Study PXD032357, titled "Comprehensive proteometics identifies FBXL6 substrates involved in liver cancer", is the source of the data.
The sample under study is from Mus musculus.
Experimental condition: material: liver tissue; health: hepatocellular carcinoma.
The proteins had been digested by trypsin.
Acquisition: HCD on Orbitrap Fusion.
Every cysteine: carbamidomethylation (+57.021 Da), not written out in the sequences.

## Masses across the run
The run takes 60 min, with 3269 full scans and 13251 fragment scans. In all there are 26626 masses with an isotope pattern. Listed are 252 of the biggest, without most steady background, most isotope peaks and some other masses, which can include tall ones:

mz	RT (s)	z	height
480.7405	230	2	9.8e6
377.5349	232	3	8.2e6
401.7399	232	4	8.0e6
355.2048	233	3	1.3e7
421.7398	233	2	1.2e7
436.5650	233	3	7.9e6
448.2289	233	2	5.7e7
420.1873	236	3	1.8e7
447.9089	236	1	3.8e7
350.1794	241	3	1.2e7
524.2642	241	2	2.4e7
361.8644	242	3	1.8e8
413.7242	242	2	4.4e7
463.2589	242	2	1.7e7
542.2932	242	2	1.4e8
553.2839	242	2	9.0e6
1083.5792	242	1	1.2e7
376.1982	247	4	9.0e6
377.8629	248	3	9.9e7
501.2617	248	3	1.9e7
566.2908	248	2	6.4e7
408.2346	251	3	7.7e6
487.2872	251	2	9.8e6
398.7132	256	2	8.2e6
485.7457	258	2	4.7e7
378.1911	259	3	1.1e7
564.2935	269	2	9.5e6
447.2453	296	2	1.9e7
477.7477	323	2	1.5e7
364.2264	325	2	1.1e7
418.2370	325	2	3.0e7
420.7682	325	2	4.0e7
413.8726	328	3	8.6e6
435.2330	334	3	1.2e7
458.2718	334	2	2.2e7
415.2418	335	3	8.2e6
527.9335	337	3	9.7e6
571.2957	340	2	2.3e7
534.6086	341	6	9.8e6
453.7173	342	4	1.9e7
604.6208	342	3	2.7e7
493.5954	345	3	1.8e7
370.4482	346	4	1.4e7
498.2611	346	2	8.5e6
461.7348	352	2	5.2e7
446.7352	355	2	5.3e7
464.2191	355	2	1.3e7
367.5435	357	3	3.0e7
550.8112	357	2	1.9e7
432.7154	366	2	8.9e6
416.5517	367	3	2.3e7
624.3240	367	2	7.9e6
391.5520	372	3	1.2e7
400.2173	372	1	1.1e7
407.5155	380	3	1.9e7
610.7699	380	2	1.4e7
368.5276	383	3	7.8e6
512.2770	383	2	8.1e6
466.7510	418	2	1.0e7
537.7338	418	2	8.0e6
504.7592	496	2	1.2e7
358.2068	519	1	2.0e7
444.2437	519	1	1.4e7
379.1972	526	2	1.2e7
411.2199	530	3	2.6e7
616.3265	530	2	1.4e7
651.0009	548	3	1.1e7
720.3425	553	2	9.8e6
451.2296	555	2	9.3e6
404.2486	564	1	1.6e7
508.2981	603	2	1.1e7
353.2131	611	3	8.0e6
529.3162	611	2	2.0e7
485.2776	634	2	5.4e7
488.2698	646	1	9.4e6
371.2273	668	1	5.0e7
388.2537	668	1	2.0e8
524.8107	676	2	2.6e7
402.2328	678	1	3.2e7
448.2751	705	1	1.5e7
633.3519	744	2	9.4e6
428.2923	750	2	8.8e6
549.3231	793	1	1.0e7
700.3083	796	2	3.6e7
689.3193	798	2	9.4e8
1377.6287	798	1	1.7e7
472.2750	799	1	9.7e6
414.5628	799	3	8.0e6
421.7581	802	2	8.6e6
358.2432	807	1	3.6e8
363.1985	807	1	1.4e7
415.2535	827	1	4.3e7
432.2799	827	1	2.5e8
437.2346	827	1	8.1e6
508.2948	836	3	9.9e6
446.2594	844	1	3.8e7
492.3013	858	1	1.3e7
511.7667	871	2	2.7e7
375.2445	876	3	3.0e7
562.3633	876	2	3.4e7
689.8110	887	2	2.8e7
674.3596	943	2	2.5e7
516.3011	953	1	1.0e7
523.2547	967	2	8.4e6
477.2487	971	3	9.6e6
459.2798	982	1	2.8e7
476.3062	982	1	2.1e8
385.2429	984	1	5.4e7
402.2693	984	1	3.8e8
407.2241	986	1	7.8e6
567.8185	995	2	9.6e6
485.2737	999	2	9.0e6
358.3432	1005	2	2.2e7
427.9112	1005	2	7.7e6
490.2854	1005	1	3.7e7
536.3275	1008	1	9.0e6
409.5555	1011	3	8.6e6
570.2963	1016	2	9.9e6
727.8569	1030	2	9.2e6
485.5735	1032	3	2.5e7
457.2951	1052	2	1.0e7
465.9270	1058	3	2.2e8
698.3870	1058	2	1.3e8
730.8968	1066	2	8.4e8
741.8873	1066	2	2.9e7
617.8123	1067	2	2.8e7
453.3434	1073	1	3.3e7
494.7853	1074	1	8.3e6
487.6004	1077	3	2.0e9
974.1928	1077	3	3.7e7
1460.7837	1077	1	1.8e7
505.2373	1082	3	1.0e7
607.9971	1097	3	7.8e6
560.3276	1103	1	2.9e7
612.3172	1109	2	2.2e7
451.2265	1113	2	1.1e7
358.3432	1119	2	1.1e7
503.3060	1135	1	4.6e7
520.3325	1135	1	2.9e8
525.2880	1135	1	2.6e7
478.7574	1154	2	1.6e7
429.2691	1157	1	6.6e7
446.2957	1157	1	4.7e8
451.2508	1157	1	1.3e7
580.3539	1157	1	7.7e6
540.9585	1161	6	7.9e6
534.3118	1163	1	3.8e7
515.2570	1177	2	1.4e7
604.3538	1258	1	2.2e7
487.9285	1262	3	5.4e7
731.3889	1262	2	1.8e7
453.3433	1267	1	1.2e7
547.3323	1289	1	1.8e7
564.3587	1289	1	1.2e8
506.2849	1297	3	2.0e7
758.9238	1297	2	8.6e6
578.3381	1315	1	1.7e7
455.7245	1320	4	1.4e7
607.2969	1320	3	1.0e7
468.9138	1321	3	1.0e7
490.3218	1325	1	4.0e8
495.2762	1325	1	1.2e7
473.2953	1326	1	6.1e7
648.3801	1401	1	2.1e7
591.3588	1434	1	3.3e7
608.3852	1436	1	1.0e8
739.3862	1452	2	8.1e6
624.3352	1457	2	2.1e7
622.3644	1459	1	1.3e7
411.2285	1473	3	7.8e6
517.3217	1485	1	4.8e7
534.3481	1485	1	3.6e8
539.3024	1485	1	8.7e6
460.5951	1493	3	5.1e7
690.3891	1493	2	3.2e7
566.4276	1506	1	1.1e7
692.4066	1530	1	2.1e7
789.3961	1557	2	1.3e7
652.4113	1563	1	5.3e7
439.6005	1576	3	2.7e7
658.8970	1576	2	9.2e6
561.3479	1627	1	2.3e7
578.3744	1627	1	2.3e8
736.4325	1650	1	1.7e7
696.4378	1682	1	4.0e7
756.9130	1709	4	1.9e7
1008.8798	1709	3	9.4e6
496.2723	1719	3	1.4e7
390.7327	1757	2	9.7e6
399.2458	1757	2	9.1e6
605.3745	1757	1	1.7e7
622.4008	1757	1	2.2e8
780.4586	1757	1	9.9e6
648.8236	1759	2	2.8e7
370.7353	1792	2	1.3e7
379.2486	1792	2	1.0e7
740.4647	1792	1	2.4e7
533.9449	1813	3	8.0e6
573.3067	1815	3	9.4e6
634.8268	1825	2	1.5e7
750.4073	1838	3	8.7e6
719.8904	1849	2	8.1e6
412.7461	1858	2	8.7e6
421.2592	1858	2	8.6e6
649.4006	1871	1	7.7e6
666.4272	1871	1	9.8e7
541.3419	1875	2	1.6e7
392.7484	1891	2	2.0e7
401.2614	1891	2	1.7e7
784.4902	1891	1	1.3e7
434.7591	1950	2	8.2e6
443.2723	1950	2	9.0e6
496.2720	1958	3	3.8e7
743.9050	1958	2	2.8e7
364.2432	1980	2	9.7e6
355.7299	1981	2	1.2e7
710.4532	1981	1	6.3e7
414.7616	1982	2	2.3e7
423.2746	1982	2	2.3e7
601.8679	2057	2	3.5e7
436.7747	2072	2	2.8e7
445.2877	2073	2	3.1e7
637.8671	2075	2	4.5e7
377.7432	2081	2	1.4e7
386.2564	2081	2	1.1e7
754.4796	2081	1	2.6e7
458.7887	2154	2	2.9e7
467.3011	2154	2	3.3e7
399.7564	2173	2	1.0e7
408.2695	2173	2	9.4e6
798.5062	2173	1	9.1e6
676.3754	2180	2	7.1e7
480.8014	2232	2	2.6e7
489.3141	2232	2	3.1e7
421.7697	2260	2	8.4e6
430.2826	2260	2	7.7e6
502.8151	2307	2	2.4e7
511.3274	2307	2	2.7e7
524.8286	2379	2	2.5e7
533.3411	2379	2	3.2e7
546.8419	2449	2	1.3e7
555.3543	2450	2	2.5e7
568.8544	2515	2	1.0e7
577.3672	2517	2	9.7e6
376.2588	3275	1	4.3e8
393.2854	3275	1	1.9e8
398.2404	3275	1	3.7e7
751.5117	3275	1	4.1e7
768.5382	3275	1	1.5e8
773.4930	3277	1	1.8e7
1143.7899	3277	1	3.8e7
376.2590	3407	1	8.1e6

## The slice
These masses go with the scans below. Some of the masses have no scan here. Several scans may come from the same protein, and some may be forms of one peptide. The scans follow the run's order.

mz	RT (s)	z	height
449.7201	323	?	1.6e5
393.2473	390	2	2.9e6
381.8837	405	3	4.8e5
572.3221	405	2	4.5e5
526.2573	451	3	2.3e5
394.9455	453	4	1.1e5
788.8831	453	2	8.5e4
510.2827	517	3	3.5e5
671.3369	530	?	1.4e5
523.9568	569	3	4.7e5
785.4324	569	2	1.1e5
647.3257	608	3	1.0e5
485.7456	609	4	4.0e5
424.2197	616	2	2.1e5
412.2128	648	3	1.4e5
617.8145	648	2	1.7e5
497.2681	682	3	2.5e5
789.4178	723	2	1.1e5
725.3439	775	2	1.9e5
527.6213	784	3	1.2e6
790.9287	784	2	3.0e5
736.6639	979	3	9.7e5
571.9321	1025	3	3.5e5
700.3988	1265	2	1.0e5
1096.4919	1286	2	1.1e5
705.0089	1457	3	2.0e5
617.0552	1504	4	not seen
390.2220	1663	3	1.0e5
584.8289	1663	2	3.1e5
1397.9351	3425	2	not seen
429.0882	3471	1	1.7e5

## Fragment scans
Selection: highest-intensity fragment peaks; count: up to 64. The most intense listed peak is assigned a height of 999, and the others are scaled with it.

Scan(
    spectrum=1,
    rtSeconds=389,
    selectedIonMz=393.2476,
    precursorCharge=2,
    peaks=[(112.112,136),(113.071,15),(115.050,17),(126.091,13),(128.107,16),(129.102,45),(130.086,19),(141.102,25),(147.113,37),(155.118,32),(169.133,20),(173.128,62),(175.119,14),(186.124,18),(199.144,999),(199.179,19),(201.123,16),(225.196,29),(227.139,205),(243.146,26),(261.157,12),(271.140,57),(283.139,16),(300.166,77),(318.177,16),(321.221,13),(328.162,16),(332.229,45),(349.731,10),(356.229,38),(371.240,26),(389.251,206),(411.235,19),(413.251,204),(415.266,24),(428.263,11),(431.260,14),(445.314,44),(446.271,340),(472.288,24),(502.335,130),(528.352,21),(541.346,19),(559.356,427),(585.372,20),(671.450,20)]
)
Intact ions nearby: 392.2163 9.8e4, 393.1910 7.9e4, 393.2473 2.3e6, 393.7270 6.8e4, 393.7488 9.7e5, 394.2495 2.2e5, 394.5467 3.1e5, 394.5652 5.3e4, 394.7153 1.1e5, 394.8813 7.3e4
Peptide: LSLSPLR, 0.40; else SLLSLPR, 0.20; else anything else, 0.40
Fragment matches, assuming the first:
173.13	a2
175.12	y1
201.12	b2
472.29	y4
585.37	y5

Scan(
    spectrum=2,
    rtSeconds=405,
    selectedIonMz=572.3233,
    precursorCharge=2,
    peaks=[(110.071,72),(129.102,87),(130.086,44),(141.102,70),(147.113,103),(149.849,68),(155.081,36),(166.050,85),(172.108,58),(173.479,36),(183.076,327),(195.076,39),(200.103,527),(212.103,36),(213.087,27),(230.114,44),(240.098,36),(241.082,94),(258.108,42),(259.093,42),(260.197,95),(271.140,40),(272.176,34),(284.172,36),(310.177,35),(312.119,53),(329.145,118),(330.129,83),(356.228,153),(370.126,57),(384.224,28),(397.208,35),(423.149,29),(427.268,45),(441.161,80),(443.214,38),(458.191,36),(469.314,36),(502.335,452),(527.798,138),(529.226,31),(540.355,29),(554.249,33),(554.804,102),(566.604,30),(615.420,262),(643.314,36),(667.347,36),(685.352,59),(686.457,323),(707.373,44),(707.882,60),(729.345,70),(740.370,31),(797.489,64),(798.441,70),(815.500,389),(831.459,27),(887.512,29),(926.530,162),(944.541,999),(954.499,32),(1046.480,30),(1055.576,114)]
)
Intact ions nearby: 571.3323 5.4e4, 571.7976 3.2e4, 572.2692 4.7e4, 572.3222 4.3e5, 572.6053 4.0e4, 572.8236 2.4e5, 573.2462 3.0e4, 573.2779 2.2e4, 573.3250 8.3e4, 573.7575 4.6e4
Peptide: AQEEAIK(gg)LK, 0.99
Fragment matches:
129.10	y1-H2O
130.09	y1-NH3
147.11	y1
172.11	a2
183.08	b2-NH3
200.10	b2
230.11	int(QE-CO)
240.10	int(QE-H2O)
241.08	int(EE-H2O)
258.11	int(QE)
259.09	int(EE)
260.20	y2
312.12	b3-NH3
329.15	b3
330.13	int(EEA)
356.23	int(IK(gg))
427.27	int(AIK(gg))
441.16	b4-NH3
443.21	int(EEAI)
458.19	b4
469.31	int(IK(gg)L)
502.34	y3
527.80	y8-H2O^2
529.23	b5
615.42	y4
686.46	y5
797.49	y6-H2O
815.50	y6
926.53	y7-H2O
944.54	y7
1055.58	y8-NH3

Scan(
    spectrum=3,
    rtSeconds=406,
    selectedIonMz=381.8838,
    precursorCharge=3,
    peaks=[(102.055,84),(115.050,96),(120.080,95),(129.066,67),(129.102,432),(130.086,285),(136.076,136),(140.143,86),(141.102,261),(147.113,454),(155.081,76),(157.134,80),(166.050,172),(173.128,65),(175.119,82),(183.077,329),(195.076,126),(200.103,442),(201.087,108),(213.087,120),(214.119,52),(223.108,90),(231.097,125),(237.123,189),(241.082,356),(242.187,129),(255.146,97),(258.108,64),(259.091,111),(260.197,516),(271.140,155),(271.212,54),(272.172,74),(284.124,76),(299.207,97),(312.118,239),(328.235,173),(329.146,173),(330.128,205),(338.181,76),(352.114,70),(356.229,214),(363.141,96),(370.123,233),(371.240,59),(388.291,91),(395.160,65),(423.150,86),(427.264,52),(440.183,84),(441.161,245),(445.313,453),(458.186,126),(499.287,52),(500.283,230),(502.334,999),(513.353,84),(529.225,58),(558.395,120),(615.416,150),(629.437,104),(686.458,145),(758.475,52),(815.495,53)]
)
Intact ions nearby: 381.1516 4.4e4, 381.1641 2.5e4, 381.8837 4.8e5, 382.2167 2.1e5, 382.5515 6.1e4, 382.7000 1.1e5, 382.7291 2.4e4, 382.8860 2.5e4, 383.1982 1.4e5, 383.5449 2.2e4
Same neutral mass as scan 2, in a different charge state and at about the same time. The peaks in common include scan 2's b4, b5, y1, y2, y3, y4, y5 and y6.
Peptide: AQEEAIK(gg)LK, 0.99
Fragment matches:
102.06	imm(E)
129.10	y1-H2O
130.09	y1-NH3
147.11	y1
183.08	b2-NH3
200.10	b2
201.09	int(EA)
231.10	int(EE-CO)
241.08	int(EE-H2O)
242.19	y2-H2O
258.11	int(QE)
259.09	int(EE)
260.20	y2
312.12	b3-NH3
328.24	int(IK(gg)-CO)
329.15	b3
330.13	int(EEA)
356.23	int(IK(gg))
427.26	int(AIK(gg))
441.16	b4-NH3
458.19	b4
502.33	y3
529.23	b5
615.42	y4
686.46	y5
815.50	y6

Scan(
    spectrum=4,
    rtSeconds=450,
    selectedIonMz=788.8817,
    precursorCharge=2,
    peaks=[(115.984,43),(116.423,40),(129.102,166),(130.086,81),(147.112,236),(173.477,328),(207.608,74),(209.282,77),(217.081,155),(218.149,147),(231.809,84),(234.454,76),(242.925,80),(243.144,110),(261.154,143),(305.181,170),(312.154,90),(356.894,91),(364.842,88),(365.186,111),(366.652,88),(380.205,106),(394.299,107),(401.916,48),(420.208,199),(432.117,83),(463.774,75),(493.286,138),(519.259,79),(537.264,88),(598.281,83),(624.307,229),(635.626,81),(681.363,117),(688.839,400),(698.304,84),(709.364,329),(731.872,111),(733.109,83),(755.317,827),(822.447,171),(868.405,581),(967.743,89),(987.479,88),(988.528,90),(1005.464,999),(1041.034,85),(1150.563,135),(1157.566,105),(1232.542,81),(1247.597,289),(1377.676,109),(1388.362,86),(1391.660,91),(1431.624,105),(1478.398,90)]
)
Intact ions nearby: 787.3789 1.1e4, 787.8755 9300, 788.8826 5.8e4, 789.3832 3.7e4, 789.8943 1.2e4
Peptide: DTIK(gg)HIGYDDSAK, 0.99
Fragment matches:
129.10	y1-H2O
130.09	y1-NH3
147.11	y1
217.08	b2
218.15	y2
305.18	y3
312.15	b3-H2O
380.21	int(K(gg)H)
420.21	y4
493.29	int(IK(gg)H)
624.31	y10^2
681.36	a5
698.30	y6
709.36	b5
755.32	y7
822.45	b6
868.41	y8
1005.46	y9
1157.57	b9
1247.60	y10

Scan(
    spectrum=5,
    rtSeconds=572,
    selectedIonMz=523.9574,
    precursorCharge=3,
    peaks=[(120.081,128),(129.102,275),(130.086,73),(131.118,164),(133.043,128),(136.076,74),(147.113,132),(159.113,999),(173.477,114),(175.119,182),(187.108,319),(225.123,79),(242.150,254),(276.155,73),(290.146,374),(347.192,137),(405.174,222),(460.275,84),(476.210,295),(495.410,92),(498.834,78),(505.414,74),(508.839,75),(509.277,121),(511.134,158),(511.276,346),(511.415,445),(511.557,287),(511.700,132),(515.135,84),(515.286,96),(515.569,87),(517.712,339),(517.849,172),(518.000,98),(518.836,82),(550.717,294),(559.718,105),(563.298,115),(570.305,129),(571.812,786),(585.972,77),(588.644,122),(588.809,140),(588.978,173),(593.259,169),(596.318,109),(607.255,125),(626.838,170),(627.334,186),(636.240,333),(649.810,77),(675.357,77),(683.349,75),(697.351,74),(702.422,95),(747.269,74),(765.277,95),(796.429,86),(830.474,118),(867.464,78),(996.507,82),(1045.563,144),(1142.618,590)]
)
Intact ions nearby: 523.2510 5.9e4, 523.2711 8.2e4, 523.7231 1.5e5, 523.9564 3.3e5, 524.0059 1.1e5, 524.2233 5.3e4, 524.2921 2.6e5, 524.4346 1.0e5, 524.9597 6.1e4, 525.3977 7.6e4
Peptide: SVLQPSQQK(gg)LAEK, 0.99
Fragment matches:
129.10	y1-H2O
130.09	y1-NH3
147.11	y1
159.11	a2
187.11	b2
276.16	y2
347.19	y3
460.28	y4
563.30	y9-NH3^2
571.81	y9^2
626.84	y10-H2O^2
627.33	y10-NH3^2
683.35	int(PSQQK(gg))
702.42	y5
796.43	int(PSQQK(gg)L)
830.47	y6
1045.56	y8
1142.62	y9

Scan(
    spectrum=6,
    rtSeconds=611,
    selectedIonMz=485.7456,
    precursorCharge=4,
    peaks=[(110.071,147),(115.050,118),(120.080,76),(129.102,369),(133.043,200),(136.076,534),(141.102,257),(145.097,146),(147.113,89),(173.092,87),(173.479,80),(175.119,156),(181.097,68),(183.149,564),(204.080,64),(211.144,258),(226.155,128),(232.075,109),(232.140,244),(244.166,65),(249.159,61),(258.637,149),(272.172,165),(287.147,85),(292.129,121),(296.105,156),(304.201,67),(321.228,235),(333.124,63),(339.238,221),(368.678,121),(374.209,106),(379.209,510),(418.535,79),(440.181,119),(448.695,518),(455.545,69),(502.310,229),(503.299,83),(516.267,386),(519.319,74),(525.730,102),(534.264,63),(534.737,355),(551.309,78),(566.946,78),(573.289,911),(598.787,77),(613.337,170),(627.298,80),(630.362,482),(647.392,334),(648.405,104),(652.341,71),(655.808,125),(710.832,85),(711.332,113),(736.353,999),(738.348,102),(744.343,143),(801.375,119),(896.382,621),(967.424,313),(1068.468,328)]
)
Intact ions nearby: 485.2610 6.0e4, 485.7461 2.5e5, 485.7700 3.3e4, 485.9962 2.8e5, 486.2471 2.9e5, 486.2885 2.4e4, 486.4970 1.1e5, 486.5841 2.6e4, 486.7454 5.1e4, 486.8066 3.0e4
Peptide: KPIYQK(gg)TACYGHFGR, 0.99
Fragment matches:
110.07	imm(H)
120.08	imm(F)
133.04	imm(C(cam))
136.08	imm(Y)
145.10	int(TA-CO)
173.09	int(TA)
175.12	y1
183.15	int(PI-CO)
204.08	int(AC-CO)
211.14	int(PI)
226.16	b2
232.08	int(AC)
232.14	y2
258.64	y4^2
287.15	y5^2
292.13	int(YQ)
321.23	b3-H2O
333.12	int(TAC)
339.24	b3
368.68	y6^2
374.21	int(PIY)
379.21	y3
440.18	y7-NH3^2
448.70	y7^2
516.27	y4
525.73	y9-H2O^2
534.26	int(YQK(gg))
534.74	y9^2
573.29	y5
613.34	b5-NH3
630.36	b5
655.81	y10^2
710.83	y11-H2O^2
711.33	y11-H2O^2 M+1
736.35	y6
801.38	y12^2
896.38	y7
967.42	y8
1068.47	y9

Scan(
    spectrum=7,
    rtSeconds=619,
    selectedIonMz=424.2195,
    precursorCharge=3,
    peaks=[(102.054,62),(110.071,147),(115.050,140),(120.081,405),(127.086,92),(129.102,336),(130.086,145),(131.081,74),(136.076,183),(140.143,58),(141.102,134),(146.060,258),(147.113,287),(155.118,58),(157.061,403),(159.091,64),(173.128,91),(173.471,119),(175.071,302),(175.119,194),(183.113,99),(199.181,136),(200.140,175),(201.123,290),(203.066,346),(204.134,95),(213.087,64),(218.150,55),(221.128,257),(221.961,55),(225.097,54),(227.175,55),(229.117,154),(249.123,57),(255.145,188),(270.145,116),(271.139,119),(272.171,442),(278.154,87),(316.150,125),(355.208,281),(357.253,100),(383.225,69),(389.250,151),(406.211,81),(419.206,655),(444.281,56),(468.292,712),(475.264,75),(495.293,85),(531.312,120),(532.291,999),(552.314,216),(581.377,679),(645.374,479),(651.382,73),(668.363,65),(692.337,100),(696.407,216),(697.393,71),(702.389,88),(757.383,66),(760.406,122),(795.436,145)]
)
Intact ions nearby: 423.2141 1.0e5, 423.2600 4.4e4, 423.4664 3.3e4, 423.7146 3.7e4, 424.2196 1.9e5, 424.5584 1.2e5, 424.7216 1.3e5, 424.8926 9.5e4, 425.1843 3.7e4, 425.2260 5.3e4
Peptide: no confident match

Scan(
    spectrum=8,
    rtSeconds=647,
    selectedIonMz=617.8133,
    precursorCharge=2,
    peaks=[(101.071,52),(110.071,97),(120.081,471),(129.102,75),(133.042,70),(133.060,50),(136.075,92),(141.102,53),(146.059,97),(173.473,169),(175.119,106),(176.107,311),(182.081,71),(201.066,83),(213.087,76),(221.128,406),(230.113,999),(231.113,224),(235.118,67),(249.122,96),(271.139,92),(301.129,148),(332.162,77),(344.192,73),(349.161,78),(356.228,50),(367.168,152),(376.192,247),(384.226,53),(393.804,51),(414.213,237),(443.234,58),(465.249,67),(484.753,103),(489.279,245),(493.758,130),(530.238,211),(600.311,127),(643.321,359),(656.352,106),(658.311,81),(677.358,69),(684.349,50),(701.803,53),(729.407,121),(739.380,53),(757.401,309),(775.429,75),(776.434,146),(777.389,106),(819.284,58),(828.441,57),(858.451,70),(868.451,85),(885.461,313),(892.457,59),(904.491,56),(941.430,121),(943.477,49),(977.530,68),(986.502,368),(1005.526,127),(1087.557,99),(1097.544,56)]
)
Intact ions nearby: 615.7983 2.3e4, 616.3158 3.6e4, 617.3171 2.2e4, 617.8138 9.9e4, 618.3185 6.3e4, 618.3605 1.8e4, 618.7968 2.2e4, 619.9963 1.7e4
Peptide: FTTK(gg)IYHPN, 0.99
Fragment matches:
110.07	imm(H)
120.08	imm(F)
133.06	y1
136.08	imm(Y)
213.09	y2-NH3
221.13	a2
230.11	y2
231.11	b2-H2O
235.12	int(HP)
249.12	b2
301.13	int(YH)
332.16	b3-H2O
344.19	b5-H2O^2
349.16	y3-H2O
356.23	int(K(gg)I)
367.17	y3
414.21	int(IYH)
443.23	y6^2
484.75	y7-H2O^2
493.76	y7^2
530.24	y4
643.32	y5
656.35	int(K(gg)IYH)
868.45	b6
885.46	y6
986.50	y7
1005.53	b7
1087.56	y8

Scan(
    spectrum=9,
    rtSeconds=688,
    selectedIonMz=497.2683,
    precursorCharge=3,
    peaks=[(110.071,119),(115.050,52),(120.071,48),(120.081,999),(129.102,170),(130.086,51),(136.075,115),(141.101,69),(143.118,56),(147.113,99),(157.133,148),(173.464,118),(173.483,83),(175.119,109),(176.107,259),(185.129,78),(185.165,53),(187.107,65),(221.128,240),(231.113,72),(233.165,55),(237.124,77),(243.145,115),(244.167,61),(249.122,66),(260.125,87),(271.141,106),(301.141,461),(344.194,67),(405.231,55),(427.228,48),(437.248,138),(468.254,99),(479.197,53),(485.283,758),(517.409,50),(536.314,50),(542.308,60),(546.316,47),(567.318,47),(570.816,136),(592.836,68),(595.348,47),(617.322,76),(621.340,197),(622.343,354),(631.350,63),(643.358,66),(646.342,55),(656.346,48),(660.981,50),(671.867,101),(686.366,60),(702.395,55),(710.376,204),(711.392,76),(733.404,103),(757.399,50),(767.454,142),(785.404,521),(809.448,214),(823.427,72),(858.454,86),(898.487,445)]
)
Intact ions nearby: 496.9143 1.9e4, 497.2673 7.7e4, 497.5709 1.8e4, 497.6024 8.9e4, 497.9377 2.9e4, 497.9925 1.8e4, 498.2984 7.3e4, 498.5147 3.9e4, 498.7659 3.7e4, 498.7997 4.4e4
Compared with scan 8, this peptide measures about 255.17 Da heavier. Recurring here: scan 8's b2. Shifted by that mass, divided by the ion's charge: that scan's y2 to 485.28 (y4 here), y3 to 622.34 (y5 here), y4 to 785.40 (y6 here), y5 to 898.49 (y7 here), y6^2 to 570.82 (y8^2 here).
Peptide: FTTK(gg)IYHPNVR, 0.99
Fragment matches:
110.07	imm(H)
120.08	imm(F)
136.08	imm(Y)
175.12	y1
221.13	a2
231.11	b2-H2O
243.15	y4^2
249.12	b2
344.19	b5-H2O^2
468.25	y4-NH3
485.28	y4
570.82	y8^2
621.34	y9^2
622.34	y5
656.35	int(K(gg)IYH)
671.87	y10^2
785.40	y6
898.49	y7

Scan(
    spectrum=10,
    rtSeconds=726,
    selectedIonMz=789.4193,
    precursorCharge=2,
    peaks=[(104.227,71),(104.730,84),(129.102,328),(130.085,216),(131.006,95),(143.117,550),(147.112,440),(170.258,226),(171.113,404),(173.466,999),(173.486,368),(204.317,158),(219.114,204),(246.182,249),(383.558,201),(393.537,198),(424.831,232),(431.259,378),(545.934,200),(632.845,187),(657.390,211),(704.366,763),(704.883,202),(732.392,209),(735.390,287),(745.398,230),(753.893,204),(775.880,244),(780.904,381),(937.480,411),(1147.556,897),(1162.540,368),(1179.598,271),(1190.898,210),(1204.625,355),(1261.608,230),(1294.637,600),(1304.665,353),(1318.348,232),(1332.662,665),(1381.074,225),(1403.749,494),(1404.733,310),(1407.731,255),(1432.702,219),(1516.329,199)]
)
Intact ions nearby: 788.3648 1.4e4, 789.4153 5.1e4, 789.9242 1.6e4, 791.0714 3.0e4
Peptide: unknown

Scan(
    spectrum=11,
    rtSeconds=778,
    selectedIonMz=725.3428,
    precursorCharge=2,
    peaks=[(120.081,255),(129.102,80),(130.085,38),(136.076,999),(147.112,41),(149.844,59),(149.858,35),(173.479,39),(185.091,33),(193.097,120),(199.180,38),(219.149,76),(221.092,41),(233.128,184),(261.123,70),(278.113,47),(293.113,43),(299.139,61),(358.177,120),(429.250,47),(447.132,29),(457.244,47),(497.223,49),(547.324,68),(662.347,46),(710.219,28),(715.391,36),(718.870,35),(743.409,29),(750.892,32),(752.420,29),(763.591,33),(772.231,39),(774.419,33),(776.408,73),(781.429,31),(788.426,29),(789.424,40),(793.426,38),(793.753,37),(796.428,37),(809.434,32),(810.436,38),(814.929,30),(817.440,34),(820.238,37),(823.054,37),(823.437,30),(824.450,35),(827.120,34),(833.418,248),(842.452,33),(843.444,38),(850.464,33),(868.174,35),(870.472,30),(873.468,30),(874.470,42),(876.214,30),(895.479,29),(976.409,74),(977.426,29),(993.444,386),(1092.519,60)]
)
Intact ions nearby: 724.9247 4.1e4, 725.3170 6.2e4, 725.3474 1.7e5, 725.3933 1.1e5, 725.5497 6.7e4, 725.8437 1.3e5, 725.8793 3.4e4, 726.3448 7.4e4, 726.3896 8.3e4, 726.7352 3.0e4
Peptide: (pyro)-QVFVCGNDSK(gg)AK, 0.99
Fragment matches:
120.08	imm(F)
129.10	y1-H2O
130.09	y1-NH3
147.11	y1
193.10	b2-H2O
358.18	b3
429.25	a4
447.13	int(CGND)
457.24	b4
497.22	y8^2
547.32	y4
662.35	y5
833.42	y7
976.41	y8-NH3
993.44	y8
1092.52	y9

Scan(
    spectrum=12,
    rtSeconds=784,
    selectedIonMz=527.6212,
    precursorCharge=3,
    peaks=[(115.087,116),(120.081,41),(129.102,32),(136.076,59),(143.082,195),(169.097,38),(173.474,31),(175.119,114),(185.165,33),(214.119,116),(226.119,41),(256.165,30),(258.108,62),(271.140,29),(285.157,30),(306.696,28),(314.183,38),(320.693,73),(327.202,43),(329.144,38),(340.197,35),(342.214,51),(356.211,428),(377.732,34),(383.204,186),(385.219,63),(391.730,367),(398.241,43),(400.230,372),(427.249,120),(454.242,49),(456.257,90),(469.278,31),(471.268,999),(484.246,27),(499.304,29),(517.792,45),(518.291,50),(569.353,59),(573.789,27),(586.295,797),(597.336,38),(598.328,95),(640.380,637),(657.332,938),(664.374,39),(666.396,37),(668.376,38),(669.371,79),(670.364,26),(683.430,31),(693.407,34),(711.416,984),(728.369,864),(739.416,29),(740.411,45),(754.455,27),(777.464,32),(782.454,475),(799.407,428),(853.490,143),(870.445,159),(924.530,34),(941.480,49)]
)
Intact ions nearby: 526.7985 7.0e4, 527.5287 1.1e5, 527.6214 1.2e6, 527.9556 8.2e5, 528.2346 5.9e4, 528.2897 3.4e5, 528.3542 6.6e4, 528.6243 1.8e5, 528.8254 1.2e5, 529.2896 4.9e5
Peptide: AK(gg)AAALAAAAADAPQR, 0.99
Fragment matches:
115.09	int(AA-CO)
143.08	int(AA)
169.10	int(AP)
175.12	y1
214.12	int(AAA)
226.12	int(PQ)
256.17	int(AAL)
258.11	int(AAD)
285.16	int(AAAA)
314.18	b2
320.69	b6^2
327.20	int(AAAL)
329.14	int(AAAD)
356.21	b7^2
383.20	y3-NH3
385.22	b3
391.73	b8^2
400.23	y3
427.25	b9^2
454.24	y4-NH3
456.26	b4
471.27	y4
586.30	y5
640.38	b6
657.33	y6
693.41	b7-H2O
711.42	b7
728.37	y7
754.46	a8
782.45	b8
799.41	y8
853.49	b9
870.45	y9
924.53	b10
941.48	y10

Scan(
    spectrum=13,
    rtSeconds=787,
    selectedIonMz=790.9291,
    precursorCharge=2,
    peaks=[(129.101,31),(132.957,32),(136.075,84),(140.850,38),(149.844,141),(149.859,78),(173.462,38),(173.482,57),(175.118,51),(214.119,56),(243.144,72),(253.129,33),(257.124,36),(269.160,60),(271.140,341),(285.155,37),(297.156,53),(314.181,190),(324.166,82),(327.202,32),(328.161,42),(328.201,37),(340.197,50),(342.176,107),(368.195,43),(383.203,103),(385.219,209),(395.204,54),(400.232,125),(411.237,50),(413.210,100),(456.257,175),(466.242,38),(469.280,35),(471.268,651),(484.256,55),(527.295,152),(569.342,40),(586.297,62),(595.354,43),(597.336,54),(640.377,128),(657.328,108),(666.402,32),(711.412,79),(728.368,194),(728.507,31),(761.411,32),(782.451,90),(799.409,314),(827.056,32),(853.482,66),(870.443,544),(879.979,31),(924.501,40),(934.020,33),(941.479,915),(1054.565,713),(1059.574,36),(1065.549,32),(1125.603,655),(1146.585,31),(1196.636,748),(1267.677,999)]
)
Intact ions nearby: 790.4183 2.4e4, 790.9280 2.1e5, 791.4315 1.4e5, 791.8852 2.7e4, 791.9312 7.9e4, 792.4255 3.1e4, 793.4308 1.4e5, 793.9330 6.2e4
Same neutral mass as scan 12, in a different charge state and at about the same time. The peaks in common include that scan's y3, y4, y5, y6, y7, y8, y9 and y10.
Peptide: AK(gg)AAALAAAAADAPQR, 0.99
Fragment matches:
175.12	y1
214.12	int(AAA)
285.16	int(AAAA)
297.16	b2-NH3
314.18	b2
327.20	int(AAAL)
368.20	b3-NH3
383.20	y3-NH3
385.22	b3
400.23	y3
456.26	b4
471.27	y4
527.30	b5
586.30	y5
640.38	b6
657.33	y6
711.41	b7
728.37	y7
782.45	b8
799.41	y8
853.48	b9
870.44	y9
941.48	y10
1054.57	y11
1125.60	y12
1196.64	y13
1267.68	y14

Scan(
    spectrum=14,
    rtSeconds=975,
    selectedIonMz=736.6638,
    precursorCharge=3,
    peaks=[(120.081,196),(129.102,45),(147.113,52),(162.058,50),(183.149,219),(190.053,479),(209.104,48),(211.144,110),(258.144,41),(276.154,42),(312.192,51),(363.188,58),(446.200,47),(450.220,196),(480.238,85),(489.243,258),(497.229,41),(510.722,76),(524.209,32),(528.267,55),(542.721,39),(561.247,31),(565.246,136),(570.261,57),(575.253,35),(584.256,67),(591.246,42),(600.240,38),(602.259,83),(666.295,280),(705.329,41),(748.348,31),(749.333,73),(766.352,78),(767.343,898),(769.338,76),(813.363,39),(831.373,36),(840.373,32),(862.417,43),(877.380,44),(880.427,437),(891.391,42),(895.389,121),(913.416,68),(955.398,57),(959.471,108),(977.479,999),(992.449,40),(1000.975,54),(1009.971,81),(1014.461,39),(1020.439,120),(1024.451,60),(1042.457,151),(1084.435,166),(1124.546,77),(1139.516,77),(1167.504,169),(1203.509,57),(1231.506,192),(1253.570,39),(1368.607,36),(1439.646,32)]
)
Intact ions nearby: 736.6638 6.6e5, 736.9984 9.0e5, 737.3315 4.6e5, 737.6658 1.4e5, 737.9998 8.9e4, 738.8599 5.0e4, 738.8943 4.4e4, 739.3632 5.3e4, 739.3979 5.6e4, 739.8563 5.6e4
Peptide: (ac)-M(ox)EK(gg)AHADEFPLTTDSSEK, 0.99
Fragment matches:
120.08	imm(F)
129.10	y1-H2O
147.11	y1
162.06	a1
183.15	int(PL-CO)
190.05	b1
209.10	int(AH)
211.14	int(PL)
258.14	y2-H2O
276.15	y2
312.19	int(PLT)
363.19	y3
450.22	y4
480.24	y9-H2O^2
489.24	y9^2
528.27	int(PLTTD)
542.72	b8^2
565.25	y5
666.30	y6
705.33	b5-CH4SO
749.33	y7-H2O
767.34	y7
813.36	b13-H2O^2
840.37	b6
862.42	y8-H2O
880.43	y8
891.39	b7-CH4SO
955.40	b7
959.47	y9-H2O
977.48	y9
1009.97	y17^2
1020.44	b8-CH4SO
1084.44	b8
1124.55	y10
1167.50	b9-CH4SO
1203.51	a9
1231.51	b9
1368.61	y12
1439.65	y13

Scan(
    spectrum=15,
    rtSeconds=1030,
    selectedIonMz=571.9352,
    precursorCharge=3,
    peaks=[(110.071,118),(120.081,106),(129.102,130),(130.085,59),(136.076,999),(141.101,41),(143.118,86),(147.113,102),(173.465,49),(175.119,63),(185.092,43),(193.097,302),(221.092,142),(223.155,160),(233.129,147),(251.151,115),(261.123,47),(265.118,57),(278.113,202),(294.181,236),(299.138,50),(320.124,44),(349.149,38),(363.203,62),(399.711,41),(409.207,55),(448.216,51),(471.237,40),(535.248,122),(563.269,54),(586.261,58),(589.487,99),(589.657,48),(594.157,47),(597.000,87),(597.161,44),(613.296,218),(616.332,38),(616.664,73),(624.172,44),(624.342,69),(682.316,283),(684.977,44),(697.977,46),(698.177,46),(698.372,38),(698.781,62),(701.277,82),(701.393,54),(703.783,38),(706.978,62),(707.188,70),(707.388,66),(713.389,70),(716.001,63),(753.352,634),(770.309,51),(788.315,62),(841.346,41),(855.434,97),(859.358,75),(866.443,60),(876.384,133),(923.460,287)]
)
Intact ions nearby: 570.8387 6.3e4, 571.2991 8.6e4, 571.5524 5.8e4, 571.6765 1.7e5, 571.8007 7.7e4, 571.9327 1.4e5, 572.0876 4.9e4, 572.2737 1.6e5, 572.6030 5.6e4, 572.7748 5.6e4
Peptide: HIGYDDSAK(gg)GFDFK, 0.99
Fragment matches:
110.07	imm(H)
120.08	imm(F)
129.10	y1-H2O
130.09	y1-NH3
136.08	imm(Y)
147.11	y1
223.16	a2
251.15	b2
294.18	y2
320.12	int(GFD)
409.21	y3
471.24	b4
586.26	b5
613.30	y5
770.31	b7-H2O
788.32	b7
841.35	b8-H2O
855.43	y6
859.36	b8

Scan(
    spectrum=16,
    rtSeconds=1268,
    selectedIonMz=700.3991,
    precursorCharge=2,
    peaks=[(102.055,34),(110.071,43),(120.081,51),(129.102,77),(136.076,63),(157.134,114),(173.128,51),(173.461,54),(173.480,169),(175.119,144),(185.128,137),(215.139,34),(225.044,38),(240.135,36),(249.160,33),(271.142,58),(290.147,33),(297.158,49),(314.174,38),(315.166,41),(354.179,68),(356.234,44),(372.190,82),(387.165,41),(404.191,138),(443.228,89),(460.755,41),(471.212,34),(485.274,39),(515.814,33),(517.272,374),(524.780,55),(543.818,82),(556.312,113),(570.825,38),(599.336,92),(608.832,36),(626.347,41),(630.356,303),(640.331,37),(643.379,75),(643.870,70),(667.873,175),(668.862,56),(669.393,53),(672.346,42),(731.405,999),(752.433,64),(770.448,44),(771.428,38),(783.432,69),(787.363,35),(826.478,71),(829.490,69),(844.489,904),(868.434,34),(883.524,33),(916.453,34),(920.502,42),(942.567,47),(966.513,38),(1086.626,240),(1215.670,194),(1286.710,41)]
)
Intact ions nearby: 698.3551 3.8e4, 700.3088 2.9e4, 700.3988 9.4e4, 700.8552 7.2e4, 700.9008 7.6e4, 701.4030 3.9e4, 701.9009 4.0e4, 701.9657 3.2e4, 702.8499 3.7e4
Peptide: LAEK(gg)LTILNDR, 0.99
Fragment matches:
102.06	imm(E)
157.13	a2
175.12	y1
185.13	b2
215.14	int(LT)
290.15	y2
314.17	b3
354.18	int(EK(gg)-H2O)
372.19	int(EK(gg))
387.17	y3-NH3
404.19	y3
443.23	int(AEK(gg))
485.27	int(EK(gg)L)
517.27	y4
543.82	y8^2
556.31	b4
599.34	y9-H2O^2
630.36	y5
669.39	b5
731.41	y6
752.43	b6-H2O
770.45	b6
826.48	y7-H2O
844.49	y7
883.52	b7
1086.63	y8
1215.67	y9
1286.71	y10

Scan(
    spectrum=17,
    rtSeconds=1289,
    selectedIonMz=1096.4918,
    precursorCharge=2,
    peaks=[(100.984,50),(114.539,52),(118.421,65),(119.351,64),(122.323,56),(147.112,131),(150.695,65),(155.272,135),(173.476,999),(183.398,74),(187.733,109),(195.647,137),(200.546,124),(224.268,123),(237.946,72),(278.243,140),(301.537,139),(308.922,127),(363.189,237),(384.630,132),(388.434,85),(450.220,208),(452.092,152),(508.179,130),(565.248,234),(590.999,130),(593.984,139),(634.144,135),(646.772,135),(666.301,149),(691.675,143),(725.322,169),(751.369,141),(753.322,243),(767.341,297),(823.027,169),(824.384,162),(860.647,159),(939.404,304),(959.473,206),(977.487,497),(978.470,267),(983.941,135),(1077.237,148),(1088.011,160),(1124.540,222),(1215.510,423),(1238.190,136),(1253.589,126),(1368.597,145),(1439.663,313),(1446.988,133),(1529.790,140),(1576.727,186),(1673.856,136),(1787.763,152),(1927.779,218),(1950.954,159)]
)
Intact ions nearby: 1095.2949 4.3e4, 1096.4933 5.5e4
Compared with scan 14, the neutral mass is about 16.00 Da lighter. Shared peaks include scan 14's y4, y5, y6, y7, y9, y10, y12 and y13. Shifted by that mass: scan 14's b6 to 824.38, b7 to 939.40, b9 to 1215.51.
Peptide: (ac)-MEK(gg)AHADEFPLTTDSSEK, 0.99
Fragment matches:
147.11	y1
363.19	y3
450.22	y4
565.25	y5
666.30	y6
753.32	b5
767.34	y7
824.38	b6
939.40	b7
959.47	y9-H2O
977.49	y9
1124.54	y10
1215.51	b9
1253.59	y11
1368.60	y12
1439.66	y13
1576.73	y14

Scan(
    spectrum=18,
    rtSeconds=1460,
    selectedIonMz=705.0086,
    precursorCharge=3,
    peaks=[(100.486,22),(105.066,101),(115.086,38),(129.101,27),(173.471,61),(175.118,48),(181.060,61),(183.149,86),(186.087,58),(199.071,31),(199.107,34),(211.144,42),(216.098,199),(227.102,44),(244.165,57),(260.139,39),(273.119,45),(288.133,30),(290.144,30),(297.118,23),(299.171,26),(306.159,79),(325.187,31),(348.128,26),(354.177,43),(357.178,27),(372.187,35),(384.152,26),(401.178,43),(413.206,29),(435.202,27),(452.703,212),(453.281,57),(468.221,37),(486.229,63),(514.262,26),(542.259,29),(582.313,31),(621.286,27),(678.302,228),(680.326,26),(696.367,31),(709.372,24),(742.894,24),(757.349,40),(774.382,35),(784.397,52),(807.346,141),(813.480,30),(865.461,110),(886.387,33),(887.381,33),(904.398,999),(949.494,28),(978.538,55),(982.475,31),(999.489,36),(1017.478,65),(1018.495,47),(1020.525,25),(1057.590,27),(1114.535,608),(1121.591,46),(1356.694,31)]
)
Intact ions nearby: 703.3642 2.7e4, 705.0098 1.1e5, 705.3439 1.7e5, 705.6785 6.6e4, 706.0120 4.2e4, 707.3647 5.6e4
Peptide: SQGQLNEK(gg)PLPEGWEMR, 0.99
Fragment matches:
175.12	y1
183.15	int(PL-CO)
186.09	int(QG)
199.07	b2-NH3
199.11	int(PE-CO)
211.14	int(PL)
216.10	b2
227.10	int(PE)
273.12	b3
299.17	int(GQL)
306.16	y2
354.18	int(EK(gg)-H2O)
357.18	int(LNE)
372.19	int(EK(gg))
384.15	b4-NH3
401.18	b4
435.20	y3
452.70	y7^2
453.28	int(K(gg)PL)
468.22	int(NEK(gg)-H2O)
486.23	int(NEK(gg))
514.26	b5
621.29	y4
678.30	y5
757.35	b7
807.35	y6
886.39	y7-H2O
904.40	y7
999.49	b8
1017.48	y8
1114.54	y9

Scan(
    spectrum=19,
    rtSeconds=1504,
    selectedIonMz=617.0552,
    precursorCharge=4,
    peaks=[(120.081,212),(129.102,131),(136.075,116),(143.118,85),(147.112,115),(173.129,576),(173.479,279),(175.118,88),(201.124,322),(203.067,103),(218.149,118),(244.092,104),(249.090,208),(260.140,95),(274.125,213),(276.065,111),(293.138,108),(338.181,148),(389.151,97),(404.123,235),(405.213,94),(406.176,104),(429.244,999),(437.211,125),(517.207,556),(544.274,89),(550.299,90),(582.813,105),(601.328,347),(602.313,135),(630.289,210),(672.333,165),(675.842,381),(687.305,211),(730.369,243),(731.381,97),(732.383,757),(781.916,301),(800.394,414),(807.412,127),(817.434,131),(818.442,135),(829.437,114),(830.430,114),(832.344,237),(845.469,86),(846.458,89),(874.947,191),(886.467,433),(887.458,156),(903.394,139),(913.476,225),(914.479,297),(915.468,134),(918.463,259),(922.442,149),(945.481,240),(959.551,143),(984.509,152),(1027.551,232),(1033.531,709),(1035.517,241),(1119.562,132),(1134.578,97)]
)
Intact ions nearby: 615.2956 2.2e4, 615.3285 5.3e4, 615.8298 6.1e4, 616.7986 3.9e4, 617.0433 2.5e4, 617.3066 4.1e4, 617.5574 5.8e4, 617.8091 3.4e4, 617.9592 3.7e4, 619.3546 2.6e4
Peptide: ICDQISDAVLDAHLK(gg)QDPNAK, 0.99
Fragment matches:
129.10	y1-H2O
147.11	y1
201.12	y2-NH3
203.07	int(SD)
218.15	y2
244.09	int(DQ)
274.13	b2
276.07	int(CD)
389.15	b3
404.12	int(CDQ)
429.24	y4
437.21	int(LDAH)
517.21	b4
544.27	y5
582.81	y9^2
630.29	b5
672.33	y6
675.84	y11^2
732.38	y12^2
781.92	y13^2
817.43	y14^2
832.34	b7
874.95	y15^2
903.39	b8
914.48	y7
918.46	y16^2
1027.55	y8

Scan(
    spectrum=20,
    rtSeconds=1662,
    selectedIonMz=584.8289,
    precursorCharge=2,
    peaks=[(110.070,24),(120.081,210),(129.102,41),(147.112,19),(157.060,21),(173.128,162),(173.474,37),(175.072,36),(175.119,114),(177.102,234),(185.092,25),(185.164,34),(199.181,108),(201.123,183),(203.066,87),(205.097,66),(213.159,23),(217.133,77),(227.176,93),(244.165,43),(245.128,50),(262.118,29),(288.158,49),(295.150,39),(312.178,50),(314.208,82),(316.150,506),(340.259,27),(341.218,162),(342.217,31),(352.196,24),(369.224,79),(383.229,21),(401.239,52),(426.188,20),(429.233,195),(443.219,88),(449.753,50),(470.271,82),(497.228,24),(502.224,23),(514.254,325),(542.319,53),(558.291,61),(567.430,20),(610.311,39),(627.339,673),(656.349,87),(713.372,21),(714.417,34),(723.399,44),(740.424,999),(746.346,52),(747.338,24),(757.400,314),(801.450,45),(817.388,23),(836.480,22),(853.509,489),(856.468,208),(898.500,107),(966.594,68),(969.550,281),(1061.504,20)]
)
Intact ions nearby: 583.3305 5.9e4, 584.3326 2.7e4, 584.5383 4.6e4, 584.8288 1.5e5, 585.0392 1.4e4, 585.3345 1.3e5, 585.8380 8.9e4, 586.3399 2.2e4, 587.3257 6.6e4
Peptide: SDIIILAMHR, 0.99
Fragment matches:
110.07	imm(H)
175.07	a2
175.12	y1
199.18	int(II-CO)
203.07	b2
227.18	int(II)
288.16	a3
295.15	y2-NH3
312.18	y2
316.15	b3
340.26	int(III)
401.24	a4
426.19	y3-NH3
429.23	b4
443.22	y3
497.23	y4-NH3
514.25	y4
542.32	b5
610.31	y5-NH3
627.34	y5
723.40	y6-NH3
740.42	y6
836.48	y7-NH3
853.51	y7
966.59	y8

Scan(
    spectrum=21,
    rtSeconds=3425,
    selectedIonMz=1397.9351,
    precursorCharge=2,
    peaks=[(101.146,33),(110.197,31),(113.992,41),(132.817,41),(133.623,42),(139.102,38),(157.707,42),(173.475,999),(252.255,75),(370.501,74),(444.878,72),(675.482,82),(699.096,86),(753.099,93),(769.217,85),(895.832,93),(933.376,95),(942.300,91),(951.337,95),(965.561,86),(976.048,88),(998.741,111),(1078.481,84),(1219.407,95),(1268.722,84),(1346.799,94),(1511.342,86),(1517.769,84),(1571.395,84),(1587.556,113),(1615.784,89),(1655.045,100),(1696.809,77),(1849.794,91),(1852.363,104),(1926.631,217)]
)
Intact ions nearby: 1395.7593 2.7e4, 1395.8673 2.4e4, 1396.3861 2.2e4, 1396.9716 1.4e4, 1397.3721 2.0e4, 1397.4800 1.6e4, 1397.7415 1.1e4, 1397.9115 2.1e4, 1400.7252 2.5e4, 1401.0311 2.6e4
Peptide: no peptide assigned

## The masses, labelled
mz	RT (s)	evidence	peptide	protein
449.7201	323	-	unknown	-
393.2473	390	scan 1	LSLSPLR (only a guess)	-
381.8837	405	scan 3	AQEEAIK(gg)LK	Icam1
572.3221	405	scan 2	AQEEAIK(gg)LK	Icam1
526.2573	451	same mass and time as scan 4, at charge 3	DTIK(gg)HIGYDDSAK	Mat1a
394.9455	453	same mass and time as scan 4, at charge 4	DTIK(gg)HIGYDDSAK	Mat1a
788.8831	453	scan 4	DTIK(gg)HIGYDDSAK	Mat1a
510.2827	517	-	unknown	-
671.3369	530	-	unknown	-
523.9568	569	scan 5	SVLQPSQQK(gg)LAEK	Nckap1
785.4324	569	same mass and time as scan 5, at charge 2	SVLQPSQQK(gg)LAEK	Nckap1
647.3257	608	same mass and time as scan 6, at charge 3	KPIYQK(gg)TACYGHFGR	Mat1a
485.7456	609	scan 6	KPIYQK(gg)TACYGHFGR	Mat1a
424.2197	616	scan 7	unknown	-
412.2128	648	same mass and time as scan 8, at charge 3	FTTK(gg)IYHPN	Ube2l6 (or a close relative)
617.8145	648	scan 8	FTTK(gg)IYHPN	Ube2l6 (or a close relative)
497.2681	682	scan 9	FTTK(gg)IYHPNVR	Ube2l6
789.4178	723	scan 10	unknown	-
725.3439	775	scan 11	(pyro)-QVFVCGNDSK(gg)AK	Steap4
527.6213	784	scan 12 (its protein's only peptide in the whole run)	AK(gg)AAALAAAAADAPQR	Ndfip2 (rests on one peptide)
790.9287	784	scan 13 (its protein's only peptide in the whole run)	AK(gg)AAALAAAAADAPQR	Ndfip2 (rests on one peptide)
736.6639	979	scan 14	(ac)-M(ox)EK(gg)AHADEFPLTTDSSEK	Steap4
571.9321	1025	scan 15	HIGYDDSAK(gg)GFDFK	Mat1a
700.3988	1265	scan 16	LAEK(gg)LTILNDR	Nckap1 (or a close relative)
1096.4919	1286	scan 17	(ac)-MEK(gg)AHADEFPLTTDSSEK	Steap4
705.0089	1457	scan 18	SQGQLNEK(gg)PLPEGWEMR	Itch
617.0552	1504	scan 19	ICDQISDAVLDAHLK(gg)QDPNAK	Mat1a
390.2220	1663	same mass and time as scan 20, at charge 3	SDIIILAMHR	Steap4
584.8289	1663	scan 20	SDIIILAMHR	Steap4
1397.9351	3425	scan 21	unknown	-
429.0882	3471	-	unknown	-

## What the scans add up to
- Scans 4, 6, 15 and 19: 4 peptides of S-adenosylmethionine synthase isoform type-1 (Mat1a, Q91X83). These scans cover residues 34-54, 86-103 and 369-383 of its 396 residues.
- Scans 5 and 16: 2 peptides of Nck-associated protein 1 (Nckap1, P28660). These scans cover residues 4-23 of its 1128 residues. 1 of the peptides could also come from a close relative.
- Scans 8 and 9: 2 peptides of Ubiquitin/ISG15-conjugating enzyme E2 L6 (Ube2l6, Q9QZU9). These scans cover residues 70-80 of its 153 residues. 1 of the peptides could also come from a close relative.
- Scans 11, 14, 17 and 20: 3 peptides of Metalloreductase STEAP4 (Steap4, Q923B6). These scans cover residues 1-18, 74-83 and 152-163 of its 470 residues.